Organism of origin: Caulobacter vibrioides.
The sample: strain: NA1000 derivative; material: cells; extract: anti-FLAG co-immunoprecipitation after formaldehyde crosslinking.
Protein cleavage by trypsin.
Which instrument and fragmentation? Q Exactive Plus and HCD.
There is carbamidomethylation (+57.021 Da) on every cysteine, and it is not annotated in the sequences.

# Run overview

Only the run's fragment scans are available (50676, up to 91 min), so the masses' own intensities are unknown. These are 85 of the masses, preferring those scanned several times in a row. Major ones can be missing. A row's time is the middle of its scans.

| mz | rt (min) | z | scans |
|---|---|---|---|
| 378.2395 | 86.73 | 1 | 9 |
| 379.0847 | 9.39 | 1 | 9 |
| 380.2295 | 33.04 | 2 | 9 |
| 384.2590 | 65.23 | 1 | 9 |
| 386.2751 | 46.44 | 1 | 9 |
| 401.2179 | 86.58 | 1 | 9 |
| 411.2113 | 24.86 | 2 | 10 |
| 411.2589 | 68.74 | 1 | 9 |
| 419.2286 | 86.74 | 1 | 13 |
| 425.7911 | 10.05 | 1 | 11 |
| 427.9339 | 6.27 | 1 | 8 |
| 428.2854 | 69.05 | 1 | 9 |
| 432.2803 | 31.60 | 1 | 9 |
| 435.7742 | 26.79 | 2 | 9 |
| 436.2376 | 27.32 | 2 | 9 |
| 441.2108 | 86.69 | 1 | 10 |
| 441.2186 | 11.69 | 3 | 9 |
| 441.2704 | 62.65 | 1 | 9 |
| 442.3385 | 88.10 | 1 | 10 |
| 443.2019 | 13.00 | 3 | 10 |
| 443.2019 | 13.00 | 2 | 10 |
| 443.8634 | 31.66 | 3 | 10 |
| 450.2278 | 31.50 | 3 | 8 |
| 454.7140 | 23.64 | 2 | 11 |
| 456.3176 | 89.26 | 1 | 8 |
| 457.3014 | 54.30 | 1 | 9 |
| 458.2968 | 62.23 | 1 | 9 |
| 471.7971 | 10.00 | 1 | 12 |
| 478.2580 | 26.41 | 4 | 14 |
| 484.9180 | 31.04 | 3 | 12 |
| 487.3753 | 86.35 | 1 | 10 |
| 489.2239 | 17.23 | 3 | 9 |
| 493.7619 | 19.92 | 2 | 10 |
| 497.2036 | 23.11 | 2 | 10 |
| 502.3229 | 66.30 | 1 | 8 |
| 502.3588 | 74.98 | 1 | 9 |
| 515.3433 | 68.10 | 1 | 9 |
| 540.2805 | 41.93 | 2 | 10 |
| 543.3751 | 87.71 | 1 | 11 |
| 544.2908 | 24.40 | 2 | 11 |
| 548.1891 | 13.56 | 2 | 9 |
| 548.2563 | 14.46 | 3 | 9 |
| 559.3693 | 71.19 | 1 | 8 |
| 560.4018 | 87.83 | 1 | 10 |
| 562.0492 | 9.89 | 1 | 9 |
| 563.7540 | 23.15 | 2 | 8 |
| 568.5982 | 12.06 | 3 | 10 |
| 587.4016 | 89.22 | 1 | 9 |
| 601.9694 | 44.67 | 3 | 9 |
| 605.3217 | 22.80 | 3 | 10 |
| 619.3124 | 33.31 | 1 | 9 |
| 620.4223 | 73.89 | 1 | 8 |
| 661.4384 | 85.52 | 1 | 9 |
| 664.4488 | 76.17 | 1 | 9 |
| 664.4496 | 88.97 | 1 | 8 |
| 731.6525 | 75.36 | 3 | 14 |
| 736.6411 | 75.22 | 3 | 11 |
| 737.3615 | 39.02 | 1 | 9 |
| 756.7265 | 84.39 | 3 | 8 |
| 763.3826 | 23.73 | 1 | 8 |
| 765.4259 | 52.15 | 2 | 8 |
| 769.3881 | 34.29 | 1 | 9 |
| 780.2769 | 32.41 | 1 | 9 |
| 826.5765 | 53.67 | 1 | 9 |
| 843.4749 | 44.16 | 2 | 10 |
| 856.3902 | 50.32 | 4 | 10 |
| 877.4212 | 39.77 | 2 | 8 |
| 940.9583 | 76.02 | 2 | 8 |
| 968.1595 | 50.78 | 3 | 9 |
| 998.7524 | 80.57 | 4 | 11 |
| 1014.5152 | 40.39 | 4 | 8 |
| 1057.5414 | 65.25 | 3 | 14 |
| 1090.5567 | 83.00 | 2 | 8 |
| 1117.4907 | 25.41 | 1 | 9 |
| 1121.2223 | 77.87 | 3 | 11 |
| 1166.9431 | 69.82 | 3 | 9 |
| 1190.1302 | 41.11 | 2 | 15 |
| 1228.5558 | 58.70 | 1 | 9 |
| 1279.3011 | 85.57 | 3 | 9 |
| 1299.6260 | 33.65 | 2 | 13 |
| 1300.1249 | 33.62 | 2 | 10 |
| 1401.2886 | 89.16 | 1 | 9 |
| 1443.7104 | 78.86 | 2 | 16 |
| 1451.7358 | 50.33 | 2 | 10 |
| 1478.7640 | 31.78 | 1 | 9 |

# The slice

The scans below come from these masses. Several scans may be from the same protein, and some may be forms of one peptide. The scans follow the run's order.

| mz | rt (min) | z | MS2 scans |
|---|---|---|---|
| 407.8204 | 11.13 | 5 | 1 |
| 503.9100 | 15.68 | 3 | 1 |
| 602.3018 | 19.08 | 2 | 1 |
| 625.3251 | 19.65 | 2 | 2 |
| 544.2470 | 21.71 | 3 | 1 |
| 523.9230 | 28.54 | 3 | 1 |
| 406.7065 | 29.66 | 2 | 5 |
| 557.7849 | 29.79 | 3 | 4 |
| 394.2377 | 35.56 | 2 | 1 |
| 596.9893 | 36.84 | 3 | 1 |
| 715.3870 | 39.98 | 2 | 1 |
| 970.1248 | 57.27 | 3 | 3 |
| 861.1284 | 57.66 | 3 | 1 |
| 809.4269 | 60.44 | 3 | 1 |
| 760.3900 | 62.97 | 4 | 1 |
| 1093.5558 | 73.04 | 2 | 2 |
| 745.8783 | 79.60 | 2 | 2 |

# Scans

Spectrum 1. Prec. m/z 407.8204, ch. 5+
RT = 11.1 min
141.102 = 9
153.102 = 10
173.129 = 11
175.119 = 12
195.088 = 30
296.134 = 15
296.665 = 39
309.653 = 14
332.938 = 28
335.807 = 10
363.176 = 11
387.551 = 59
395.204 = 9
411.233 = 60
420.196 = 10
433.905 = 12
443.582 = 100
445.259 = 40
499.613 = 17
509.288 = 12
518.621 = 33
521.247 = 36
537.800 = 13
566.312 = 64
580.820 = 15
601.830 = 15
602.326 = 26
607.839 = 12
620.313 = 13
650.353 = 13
Possible identities: no reliable match

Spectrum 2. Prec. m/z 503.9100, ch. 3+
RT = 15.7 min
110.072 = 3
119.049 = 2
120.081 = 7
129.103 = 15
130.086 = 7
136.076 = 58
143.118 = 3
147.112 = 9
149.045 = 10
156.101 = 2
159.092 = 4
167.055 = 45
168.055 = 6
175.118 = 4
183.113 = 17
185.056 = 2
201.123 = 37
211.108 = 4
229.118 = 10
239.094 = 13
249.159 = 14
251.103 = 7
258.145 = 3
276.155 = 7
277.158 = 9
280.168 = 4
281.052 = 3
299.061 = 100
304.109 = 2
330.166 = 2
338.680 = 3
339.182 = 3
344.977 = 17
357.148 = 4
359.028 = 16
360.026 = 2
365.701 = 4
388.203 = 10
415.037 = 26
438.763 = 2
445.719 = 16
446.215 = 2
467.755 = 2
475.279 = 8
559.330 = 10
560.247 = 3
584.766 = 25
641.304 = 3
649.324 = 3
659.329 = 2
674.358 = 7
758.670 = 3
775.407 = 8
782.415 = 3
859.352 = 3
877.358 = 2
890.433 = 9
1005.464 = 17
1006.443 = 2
Possible identities:
#1 EVLYDDTDARGGAK (0.99)
From: Proline--tRNA ligase (proS, B8GWT1)
Labelled peaks:
- y1-H2O, 129.103
- y1-NH3, 130.086
- imm Y, 136.076
- y1, 147.112
- a2, 201.123
- b2-H2O, 211.108
- b2, 229.118
- y3-NH3, 258.145
- y6++, 280.168
- y8++, 388.203
- y9++, 445.719
- y6, 559.330
- y11++, 584.766
- y12++, 641.304
- y7, 674.358
- y8, 775.407
- y9, 890.433
- y10, 1005.464

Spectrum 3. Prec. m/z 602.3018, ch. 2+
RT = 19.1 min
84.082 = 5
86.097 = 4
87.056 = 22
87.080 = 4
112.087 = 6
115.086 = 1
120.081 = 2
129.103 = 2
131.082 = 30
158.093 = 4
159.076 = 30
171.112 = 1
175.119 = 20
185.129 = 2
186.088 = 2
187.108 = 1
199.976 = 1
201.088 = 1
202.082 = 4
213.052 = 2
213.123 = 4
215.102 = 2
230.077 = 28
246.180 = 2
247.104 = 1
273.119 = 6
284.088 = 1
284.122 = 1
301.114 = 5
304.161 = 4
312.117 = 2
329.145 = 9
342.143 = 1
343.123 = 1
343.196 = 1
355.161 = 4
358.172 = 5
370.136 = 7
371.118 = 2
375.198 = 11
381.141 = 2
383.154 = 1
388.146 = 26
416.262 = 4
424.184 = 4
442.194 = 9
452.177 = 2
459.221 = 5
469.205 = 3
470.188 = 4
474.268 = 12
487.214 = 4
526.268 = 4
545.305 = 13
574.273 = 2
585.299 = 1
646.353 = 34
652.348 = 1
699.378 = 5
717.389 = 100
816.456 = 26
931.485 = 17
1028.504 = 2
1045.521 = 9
Possible identities:
#1 SANDVATAVAER (0.99)
From: D-alanyl-D-alanine serine-type carboxypeptidase CrbA (crbA, A0A0H3C8K5)
Labelled peaks:
- imm N, 87.056
- imm R-NH3, 112.087
- a2, 131.082
- y1-NH3, 158.093
- b2, 159.076
- VA internal, 171.112
- y1, 175.119
- AN internal, 186.088
- DV-CO internal, 187.108
- AE internal, 201.088
- ND-CO internal, 202.082
- DV internal, 215.102
- ND internal, 230.077
- b3, 273.119
- AND internal, 301.114
- y2, 304.161
- NDV internal, 329.145
- VATA internal, 343.196
- y3-NH3, 358.172
- b4-H2O, 370.136
- b4-NH3, 371.118
- y3, 375.198
- b4, 388.146
- a5, 459.221
- b5-H2O, 469.205
- b5-NH3, 470.188
- y4, 474.268
- b5, 487.214
- y5, 545.305
- y6, 646.353
- y7-H2O, 699.378
- y7, 717.389
- y8, 816.456
- y9, 931.485
- y10-NH3, 1028.504
- y10, 1045.521

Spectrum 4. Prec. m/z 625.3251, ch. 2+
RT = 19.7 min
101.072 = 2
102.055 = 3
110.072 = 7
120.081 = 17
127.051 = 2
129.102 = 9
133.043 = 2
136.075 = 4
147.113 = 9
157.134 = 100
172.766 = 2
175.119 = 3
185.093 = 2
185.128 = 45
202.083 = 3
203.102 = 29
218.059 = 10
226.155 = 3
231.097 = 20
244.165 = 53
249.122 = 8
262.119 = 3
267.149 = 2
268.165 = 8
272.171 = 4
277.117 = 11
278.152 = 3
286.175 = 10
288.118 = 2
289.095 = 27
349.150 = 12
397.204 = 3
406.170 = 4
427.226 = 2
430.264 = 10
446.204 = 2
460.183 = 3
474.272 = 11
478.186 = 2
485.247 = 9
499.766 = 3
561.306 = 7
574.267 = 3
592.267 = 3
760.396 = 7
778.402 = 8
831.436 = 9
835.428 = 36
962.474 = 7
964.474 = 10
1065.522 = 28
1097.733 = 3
Possible identities:
#1 AITEGGYQSVPK (0.99)
From: Electron transfer flavoprotein-ubiquinone oxidoreductase (fzeA, A0A0H3C7Z9)
Labelled peaks:
- imm Q, 101.072
- imm E, 102.055
- y1-H2O, 129.102
- imm Y, 136.075
- y1, 147.113
- a2, 157.134
- b2, 185.128
- TE-CO internal, 203.102
- y2-H2O, 226.155
- TE internal, 231.097
- y2, 244.165
- b3-H2O, 268.165
- b3, 286.175
- TEG internal, 288.118
- GYQ internal, 349.150
- b4-H2O, 397.204
- GGYQ internal, 406.170
- y4, 430.264
- y7-H2O, 760.396
- y7, 778.402
- y8, 835.428
- y9, 964.474
- y10, 1065.522

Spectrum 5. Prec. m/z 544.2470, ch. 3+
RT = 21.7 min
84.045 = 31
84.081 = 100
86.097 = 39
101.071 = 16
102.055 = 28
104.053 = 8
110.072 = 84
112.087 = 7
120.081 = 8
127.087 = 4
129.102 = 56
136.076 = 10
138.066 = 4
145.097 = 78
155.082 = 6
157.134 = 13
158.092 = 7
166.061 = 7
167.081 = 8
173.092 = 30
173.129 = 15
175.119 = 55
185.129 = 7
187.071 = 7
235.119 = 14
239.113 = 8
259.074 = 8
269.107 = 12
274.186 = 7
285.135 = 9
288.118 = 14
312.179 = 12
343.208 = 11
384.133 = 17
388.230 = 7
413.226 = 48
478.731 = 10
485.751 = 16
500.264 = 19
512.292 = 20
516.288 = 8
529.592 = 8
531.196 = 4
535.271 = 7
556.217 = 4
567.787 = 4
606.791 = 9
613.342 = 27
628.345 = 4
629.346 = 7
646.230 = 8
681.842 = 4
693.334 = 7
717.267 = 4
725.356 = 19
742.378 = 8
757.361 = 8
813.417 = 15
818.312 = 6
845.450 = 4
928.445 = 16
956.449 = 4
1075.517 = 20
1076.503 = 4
Possible identities:
#1 TADMHFDAETVTHR (0.99)
From: S-adenosylmethionine-dependent methyltransferase (CCNA_00065, A0A0H3C5V4)
Labelled peaks:
- imm E-H2O, 84.045
- imm E, 102.055
- imm M, 104.053
- imm H, 110.072
- imm R-NH3, 112.087
- imm F, 120.081
- a2, 145.097
- b2-H2O, 155.082
- y1-NH3, 158.092
- b2, 173.092
- y1, 175.119
- AD internal, 187.071
- TH internal, 239.113
- MH internal, 269.107
- HF internal, 285.135
- b3, 288.118
- y2, 312.179
- DMH internal, 384.133
- y3, 413.226
- y4, 512.292
- b5, 556.217
- y10++, 606.791
- y5, 613.342
- y6-NH3, 725.356
- y6, 742.378
- y7, 813.417
- b7, 818.312
- y8, 928.445
- y9, 1075.517

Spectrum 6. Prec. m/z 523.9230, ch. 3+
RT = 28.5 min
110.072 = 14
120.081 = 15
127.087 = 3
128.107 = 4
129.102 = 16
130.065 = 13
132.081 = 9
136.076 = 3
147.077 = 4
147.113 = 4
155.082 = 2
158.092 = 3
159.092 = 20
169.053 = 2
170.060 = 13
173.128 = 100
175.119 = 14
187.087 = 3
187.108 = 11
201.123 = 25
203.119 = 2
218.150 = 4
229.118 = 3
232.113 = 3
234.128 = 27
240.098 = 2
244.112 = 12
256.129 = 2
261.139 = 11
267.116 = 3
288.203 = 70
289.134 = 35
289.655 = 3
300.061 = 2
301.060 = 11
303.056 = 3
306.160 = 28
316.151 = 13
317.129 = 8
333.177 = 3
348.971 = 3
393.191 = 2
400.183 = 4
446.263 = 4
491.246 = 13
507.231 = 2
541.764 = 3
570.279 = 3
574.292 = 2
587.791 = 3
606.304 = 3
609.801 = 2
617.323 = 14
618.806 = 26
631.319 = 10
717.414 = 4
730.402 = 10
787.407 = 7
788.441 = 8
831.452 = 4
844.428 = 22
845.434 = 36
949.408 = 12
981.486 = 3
Possible identities:
#1 WFPGTHGGVGGGGDIR (0.99)
From: Potassium binding protein Kbp (CCNA_02779, A0A0H3C9Z0)
Labelled peaks:
- imm H, 110.072
- imm F, 120.081
- y1-NH3, 158.092
- imm W, 159.092
- y1, 175.119
- PGT internal, 256.129
- y2, 288.203
- a2, 306.160
- PGTH internal, 393.191
- y11++, 491.246
- PGTHGG internal, 507.231
- y12++, 541.764
- y13++, 570.279
- y6, 574.292
- y14-H2O++, 609.801
- y14++, 618.806
- y7, 631.319
- y9, 787.407
- y10, 844.428
- y11, 981.486

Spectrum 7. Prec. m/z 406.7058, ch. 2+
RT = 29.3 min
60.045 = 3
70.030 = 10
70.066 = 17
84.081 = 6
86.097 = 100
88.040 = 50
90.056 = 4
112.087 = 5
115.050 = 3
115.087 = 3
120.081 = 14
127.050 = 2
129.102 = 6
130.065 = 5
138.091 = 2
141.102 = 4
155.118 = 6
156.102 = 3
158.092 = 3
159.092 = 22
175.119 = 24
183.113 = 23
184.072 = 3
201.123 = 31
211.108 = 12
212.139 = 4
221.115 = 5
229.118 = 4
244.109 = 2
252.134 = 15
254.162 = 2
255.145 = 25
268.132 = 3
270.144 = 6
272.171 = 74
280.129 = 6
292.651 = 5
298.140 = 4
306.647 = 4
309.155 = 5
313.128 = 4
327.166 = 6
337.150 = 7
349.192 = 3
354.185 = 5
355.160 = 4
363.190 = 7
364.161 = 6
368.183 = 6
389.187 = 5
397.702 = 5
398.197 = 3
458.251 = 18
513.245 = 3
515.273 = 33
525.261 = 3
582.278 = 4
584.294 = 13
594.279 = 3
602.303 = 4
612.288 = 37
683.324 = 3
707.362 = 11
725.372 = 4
Possible identities: no reliable match

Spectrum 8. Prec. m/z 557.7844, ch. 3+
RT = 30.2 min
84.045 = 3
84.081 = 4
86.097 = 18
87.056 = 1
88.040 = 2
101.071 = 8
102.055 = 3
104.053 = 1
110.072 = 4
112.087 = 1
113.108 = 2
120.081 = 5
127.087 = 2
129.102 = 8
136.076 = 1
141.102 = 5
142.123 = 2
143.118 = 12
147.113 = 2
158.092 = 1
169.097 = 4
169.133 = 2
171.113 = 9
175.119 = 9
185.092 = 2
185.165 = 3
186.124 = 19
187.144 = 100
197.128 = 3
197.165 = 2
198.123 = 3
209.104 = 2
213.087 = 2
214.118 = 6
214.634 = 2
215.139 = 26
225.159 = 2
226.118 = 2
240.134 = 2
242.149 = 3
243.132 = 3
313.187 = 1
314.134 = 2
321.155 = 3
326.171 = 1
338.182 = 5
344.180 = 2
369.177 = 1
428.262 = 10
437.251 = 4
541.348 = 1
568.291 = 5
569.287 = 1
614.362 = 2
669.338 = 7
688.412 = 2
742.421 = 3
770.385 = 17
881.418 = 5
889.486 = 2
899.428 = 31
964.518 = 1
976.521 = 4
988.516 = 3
Possible identities: unidentified
Some peaks fit a peptide that may have been co-isolated: TLETTMVYR, charge 2, m/z 557.28; its peaks: y1 175.119, b2 215.139, y2 338.182, b3 344.180, y3 437.251, y4 568.291, y5 669.338, y6 770.385, y7 899.428

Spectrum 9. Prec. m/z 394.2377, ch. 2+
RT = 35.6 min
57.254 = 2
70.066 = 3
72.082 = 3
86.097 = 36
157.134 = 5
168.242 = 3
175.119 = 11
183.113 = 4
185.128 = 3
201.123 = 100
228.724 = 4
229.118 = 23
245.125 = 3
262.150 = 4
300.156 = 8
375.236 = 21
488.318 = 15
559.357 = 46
Possible identities:
#1 DLAILSR (0.99)
From: D-alanyl-D-alanine serine-type carboxypeptidase CrbA (crbA, A0A0H3C8K5)
Labelled peaks:
- imm L/I, 86.097
- LA-CO internal, 157.134
- y1, 175.119
- LA internal, 185.128
- a2, 201.123
- b2, 229.118
- y2-NH3, 245.125
- y2, 262.150
- b3, 300.156
- y3, 375.236
- y4, 488.318
- y5, 559.357

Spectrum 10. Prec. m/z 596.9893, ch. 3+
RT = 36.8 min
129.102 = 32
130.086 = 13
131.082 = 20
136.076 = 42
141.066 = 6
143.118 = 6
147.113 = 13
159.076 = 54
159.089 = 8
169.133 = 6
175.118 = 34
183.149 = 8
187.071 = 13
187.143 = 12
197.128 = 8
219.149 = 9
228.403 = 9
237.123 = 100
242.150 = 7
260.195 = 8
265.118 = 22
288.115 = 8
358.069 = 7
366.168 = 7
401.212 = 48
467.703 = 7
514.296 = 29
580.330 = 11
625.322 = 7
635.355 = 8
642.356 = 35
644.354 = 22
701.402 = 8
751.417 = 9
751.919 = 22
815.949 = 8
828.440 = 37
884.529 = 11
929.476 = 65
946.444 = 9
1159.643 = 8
Possible identities:
#1 TGETLQQFPREEILK (0.99)
From: FlaG superfamily protein (CCNA_01529, A0A0H3C860)
Labelled peaks:
- y1-H2O, 129.102
- y1-NH3, 130.086
- a2, 131.082
- b2-H2O, 141.066
- y1, 147.113
- b2, 159.076
- y3++, 187.143
- y2, 260.195
- b3, 288.115
- y9++, 580.330
- y10-H2O++, 635.355
- y10++, 644.354
- y12++, 751.417
- y13++, 815.949
- y7, 884.529
- y9, 1159.643

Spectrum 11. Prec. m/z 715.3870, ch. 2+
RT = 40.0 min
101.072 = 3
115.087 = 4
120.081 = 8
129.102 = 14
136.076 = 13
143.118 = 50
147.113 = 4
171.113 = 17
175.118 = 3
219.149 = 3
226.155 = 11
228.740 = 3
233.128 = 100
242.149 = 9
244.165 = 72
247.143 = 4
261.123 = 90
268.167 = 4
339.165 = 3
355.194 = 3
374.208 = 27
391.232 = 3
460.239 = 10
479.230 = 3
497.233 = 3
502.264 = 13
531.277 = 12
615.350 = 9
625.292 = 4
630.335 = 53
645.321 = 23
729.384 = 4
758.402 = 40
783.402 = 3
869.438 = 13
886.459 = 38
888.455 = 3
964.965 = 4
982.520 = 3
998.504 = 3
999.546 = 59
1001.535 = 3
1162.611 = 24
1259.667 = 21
Possible identities:
#1 AVPYLQLNASEPK (0.99)
From: D-alanyl-D-alanine serine-type carboxypeptidase CrbA (crbA, A0A0H3C8K5)
Labelled peaks:
- imm Q, 101.072
- y1-H2O, 129.102
- imm Y, 136.076
- a2, 143.118
- y1, 147.113
- b2, 171.113
- y2-H2O, 226.155
- PY-CO internal, 233.128
- LQ internal, 242.149
- y2, 244.165
- PY internal, 261.123
- b3, 268.167
- y3-H2O, 355.194
- PYL internal, 374.208
- y4, 460.239
- PYLQ internal, 502.264
- y5, 531.277
- PYLQL internal, 615.350
- y11++, 630.335
- y6, 645.321
- y7, 758.402
- y8-NH3, 869.438
- y8, 886.459
- y9-NH3, 982.520
- y9, 999.546
- y10, 1162.611
- y11, 1259.667

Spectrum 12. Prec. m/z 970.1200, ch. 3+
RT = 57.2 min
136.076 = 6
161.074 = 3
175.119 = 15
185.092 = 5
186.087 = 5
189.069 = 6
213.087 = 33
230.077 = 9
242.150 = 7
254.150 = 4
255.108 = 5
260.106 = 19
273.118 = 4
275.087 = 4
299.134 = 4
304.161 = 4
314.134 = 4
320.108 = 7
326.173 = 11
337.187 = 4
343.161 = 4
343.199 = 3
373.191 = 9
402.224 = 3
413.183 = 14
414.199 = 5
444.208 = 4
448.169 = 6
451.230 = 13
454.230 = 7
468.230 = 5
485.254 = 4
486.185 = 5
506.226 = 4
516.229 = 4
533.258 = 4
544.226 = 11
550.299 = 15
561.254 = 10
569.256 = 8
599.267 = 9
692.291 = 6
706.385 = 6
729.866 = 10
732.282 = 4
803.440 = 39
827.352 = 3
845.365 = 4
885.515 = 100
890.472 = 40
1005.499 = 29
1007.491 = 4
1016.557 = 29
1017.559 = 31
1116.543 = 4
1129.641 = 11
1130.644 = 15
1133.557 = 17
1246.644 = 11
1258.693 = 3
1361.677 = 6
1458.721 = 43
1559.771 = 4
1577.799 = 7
Possible identities: none found
Some peaks fit a peptide that may have been co-isolated: ANSASANDLYNNLTPDLQDSPGVVFER, charge 3, m/z 969.80; its peaks: y1 175.119, b2 186.087, b3 273.118, y2 304.161, y3 451.230, y4 550.299, y6 706.385, y7 803.440, y8 890.472, y9 1005.499, y10 1133.557, y11 1246.644, y12 1361.677, y13 1458.721, y14 1559.771

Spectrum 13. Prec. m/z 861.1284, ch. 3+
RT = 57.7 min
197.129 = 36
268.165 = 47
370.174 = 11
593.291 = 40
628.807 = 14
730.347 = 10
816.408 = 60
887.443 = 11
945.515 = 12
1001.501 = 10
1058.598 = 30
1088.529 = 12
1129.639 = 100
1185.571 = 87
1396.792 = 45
Possible identities:
#1 AALSAIRDFIAPVAPSNAPDLSEGAK (0.90)
From: FlaG superfamily protein (CCNA_01529, A0A0H3C860)
Labelled peaks:
- PV internal, 197.129
- APV internal, 268.165
- APSN internal, 370.174
- y12++, 593.291
- y13++, 628.807
- y8, 816.408
- y9, 887.443
- b9, 945.515
- b10, 1058.598
- y11, 1088.529
- b11, 1129.639
- y12, 1185.571
- b14, 1396.792

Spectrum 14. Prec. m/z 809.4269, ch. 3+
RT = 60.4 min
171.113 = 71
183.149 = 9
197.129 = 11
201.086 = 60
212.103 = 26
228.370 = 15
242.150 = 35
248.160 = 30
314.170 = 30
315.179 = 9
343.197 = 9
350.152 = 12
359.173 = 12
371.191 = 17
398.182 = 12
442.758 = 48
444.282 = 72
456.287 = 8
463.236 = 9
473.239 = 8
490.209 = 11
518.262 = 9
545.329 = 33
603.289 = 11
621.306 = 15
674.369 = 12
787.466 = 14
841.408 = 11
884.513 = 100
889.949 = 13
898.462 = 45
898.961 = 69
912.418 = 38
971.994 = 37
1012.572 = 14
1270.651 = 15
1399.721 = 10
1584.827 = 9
Possible identities:
#1 GLAELFPNWKEEGAPLETPVTK (0.99)
From: Electron transfer flavoprotein-ubiquinone oxidoreductase (fzeA, A0A0H3C7Z9)
Labelled peaks:
- b2, 171.113
- PV internal, 197.129
- AE internal, 201.086
- PN internal, 212.103
- b3, 242.150
- y2, 248.160
- LAE internal, 314.170
- WK internal, 315.179
- a4, 343.197
- FPN internal, 359.173
- b4, 371.191
- PNW internal, 398.182
- y8++, 442.758
- y4, 444.282
- y5, 545.329
- y6, 674.369
- y8, 884.513
- y16-NH3++, 889.949
- y16++, 898.462
- y16++ isotope, 898.961
- y17++, 971.994
- y10, 1012.572
- y12, 1270.651
- y14, 1584.827

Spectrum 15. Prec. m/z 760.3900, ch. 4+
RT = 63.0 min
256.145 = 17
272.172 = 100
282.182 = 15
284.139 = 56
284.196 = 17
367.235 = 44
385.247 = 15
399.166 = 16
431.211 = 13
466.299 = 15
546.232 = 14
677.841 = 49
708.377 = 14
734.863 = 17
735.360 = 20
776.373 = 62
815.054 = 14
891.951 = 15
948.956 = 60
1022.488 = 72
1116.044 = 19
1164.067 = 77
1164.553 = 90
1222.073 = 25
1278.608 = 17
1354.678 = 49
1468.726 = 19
Possible identities:
#1 LAVTVIDPWFDEALNPEEKYHAVEPR (0.90)
From: S-adenosylmethionine-dependent methyltransferase (CCNA_00065, A0A0H3C5V4)
Labelled peaks:
- PW-CO internal, 256.145
- y2, 272.172
- PW internal, 284.139
- b3, 284.196
- b4-H2O, 367.235
- b4, 385.247
- DPW internal, 399.166
- PWF internal, 431.211
- b5-H2O, 466.299
- DPWF internal, 546.232
- y11++, 677.841
- y6, 708.377
- y12++, 734.863
- y12++ isotope, 735.360
- y19+++, 776.373
- y16++, 948.956
- y17++, 1022.488
- y19++, 1164.067
- y11, 1354.678
- y12, 1468.726

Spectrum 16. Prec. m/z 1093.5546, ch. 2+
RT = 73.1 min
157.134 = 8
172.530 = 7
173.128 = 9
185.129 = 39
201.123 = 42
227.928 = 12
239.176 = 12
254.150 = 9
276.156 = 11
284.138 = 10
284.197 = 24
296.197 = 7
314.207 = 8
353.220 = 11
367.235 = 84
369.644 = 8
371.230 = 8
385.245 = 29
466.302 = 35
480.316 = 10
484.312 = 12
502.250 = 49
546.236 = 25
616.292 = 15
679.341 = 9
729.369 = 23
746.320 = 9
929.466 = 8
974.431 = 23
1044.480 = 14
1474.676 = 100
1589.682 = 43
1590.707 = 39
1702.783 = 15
Relative to scan 15, this peptide measures about 852.44 Da lighter. Shared peaks include that scan's b3 and b4. Moved by the same mass: scan 15's y11 to 502.250 (y4 here), y12 to 616.292 (y5 here).
Possible identities:
#1 LAVTVIDPWFDEALNPEEK (0.99)
From: S-adenosylmethionine-dependent methyltransferase (CCNA_00065, A0A0H3C5V4)
Labelled peaks:
- a2, 157.134
- VT-CO internal, 173.128
- b2, 185.129
- VT internal, 201.123
- y2, 276.156
- PW internal, 284.138
- b3, 284.197
- TVI-H2O internal, 296.197
- TVI internal, 314.207
- b4-H2O, 367.235
- AVTV internal, 371.230
- b4, 385.245
- b5-H2O, 466.302
- b5, 484.312
- y4, 502.250
- DPWF internal, 546.236
- y5, 616.292
- y6, 729.369
- y8, 929.466
- y9, 1044.480
- y12, 1474.676
- y13, 1589.682
- y14, 1702.783

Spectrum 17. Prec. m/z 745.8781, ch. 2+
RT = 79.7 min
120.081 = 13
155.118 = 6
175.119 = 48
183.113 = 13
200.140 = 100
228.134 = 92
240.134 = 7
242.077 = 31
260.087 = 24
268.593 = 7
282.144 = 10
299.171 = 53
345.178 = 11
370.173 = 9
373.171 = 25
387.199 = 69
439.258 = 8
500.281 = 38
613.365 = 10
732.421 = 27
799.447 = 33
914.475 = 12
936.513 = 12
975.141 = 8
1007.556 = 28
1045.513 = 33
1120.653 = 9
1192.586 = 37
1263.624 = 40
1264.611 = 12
Possible identities:
#1 NLAFMDWLLPDR (0.99)
From: S-adenosylmethionine-dependent methyltransferase (CCNA_00065, A0A0H3C5V4)
Labelled peaks:
- imm F, 120.081
- y1, 175.119
- a2, 200.140
- b2, 228.134
- b3-NH3, 282.144
- b3, 299.171
- y3-NH3, 370.173
- y3, 387.199
- LLPD internal, 439.258
- y4, 500.281
- y5, 613.365
- y6, 799.447
- y7, 914.475
- y8, 1045.513
- y9, 1192.586
- y10, 1263.624

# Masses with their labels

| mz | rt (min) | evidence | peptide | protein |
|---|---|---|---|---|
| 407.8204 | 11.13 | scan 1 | not assigned | - |
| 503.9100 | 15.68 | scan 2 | EVLYDDTDARGGAK | proS |
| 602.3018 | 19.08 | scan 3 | SANDVATAVAER | crbA |
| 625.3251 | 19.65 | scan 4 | AITEGGYQSVPK | fzeA |
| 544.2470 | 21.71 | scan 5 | TADMHFDAETVTHR | S-adenosylmethionine-dependent methyltransferase (A0A0H3C5V4) |
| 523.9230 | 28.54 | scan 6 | WFPGTHGGVGGGGDIR | Potassium binding protein Kbp (A0A0H3C9Z0) |
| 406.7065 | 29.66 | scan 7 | not assigned | - |
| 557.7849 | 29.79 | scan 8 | not assigned | - |
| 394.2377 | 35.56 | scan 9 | DLAILSR | crbA |
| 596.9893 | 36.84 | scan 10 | TGETLQQFPREEILK | FlaG superfamily protein (A0A0H3C860) |
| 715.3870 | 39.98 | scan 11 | AVPYLQLNASEPK | crbA |
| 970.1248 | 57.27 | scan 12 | not assigned | - |
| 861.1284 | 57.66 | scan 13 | AALSAIRDFIAPVAPSNAPDLSEGAK | FlaG superfamily protein (A0A0H3C860) |
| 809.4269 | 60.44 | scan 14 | GLAELFPNWKEEGAPLETPVTK | fzeA |
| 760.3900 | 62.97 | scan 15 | LAVTVIDPWFDEALNPEEKYHAVEPR | S-adenosylmethionine-dependent methyltransferase (A0A0H3C5V4) |
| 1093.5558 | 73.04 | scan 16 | LAVTVIDPWFDEALNPEEK | S-adenosylmethionine-dependent methyltransferase (A0A0H3C5V4) |
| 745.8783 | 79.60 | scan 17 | NLAFMDWLLPDR | S-adenosylmethionine-dependent methyltransferase (A0A0H3C5V4) |

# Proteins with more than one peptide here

- Scans 3, 9 and 11: 3 peptides of D-alanyl-D-alanine serine-type carboxypeptidase CrbA (crbA, A0A0H3C8K5). These scans cover residues 50-62, 149-160 and 203-209 of its 451 residues.
- Scans 4 and 14: 2 peptides of Electron transfer flavoprotein-ubiquinone oxidoreductase (fzeA, A0A0H3C7Z9). These scans cover residues 66-87 and 307-318 of its 558 residues.
- Scans 5, 15, 16 and 17: 4 peptides of S-adenosylmethionine-dependent methyltransferase (CCNA_00065, A0A0H3C5V4). These scans cover residues 2-15 and 104-141 of its 257 residues.
- Scans 10 and 13: 2 peptides of FlaG superfamily protein (CCNA_01529, A0A0H3C860). These scans cover residues 5-30 and 91-105 of its 122 residues.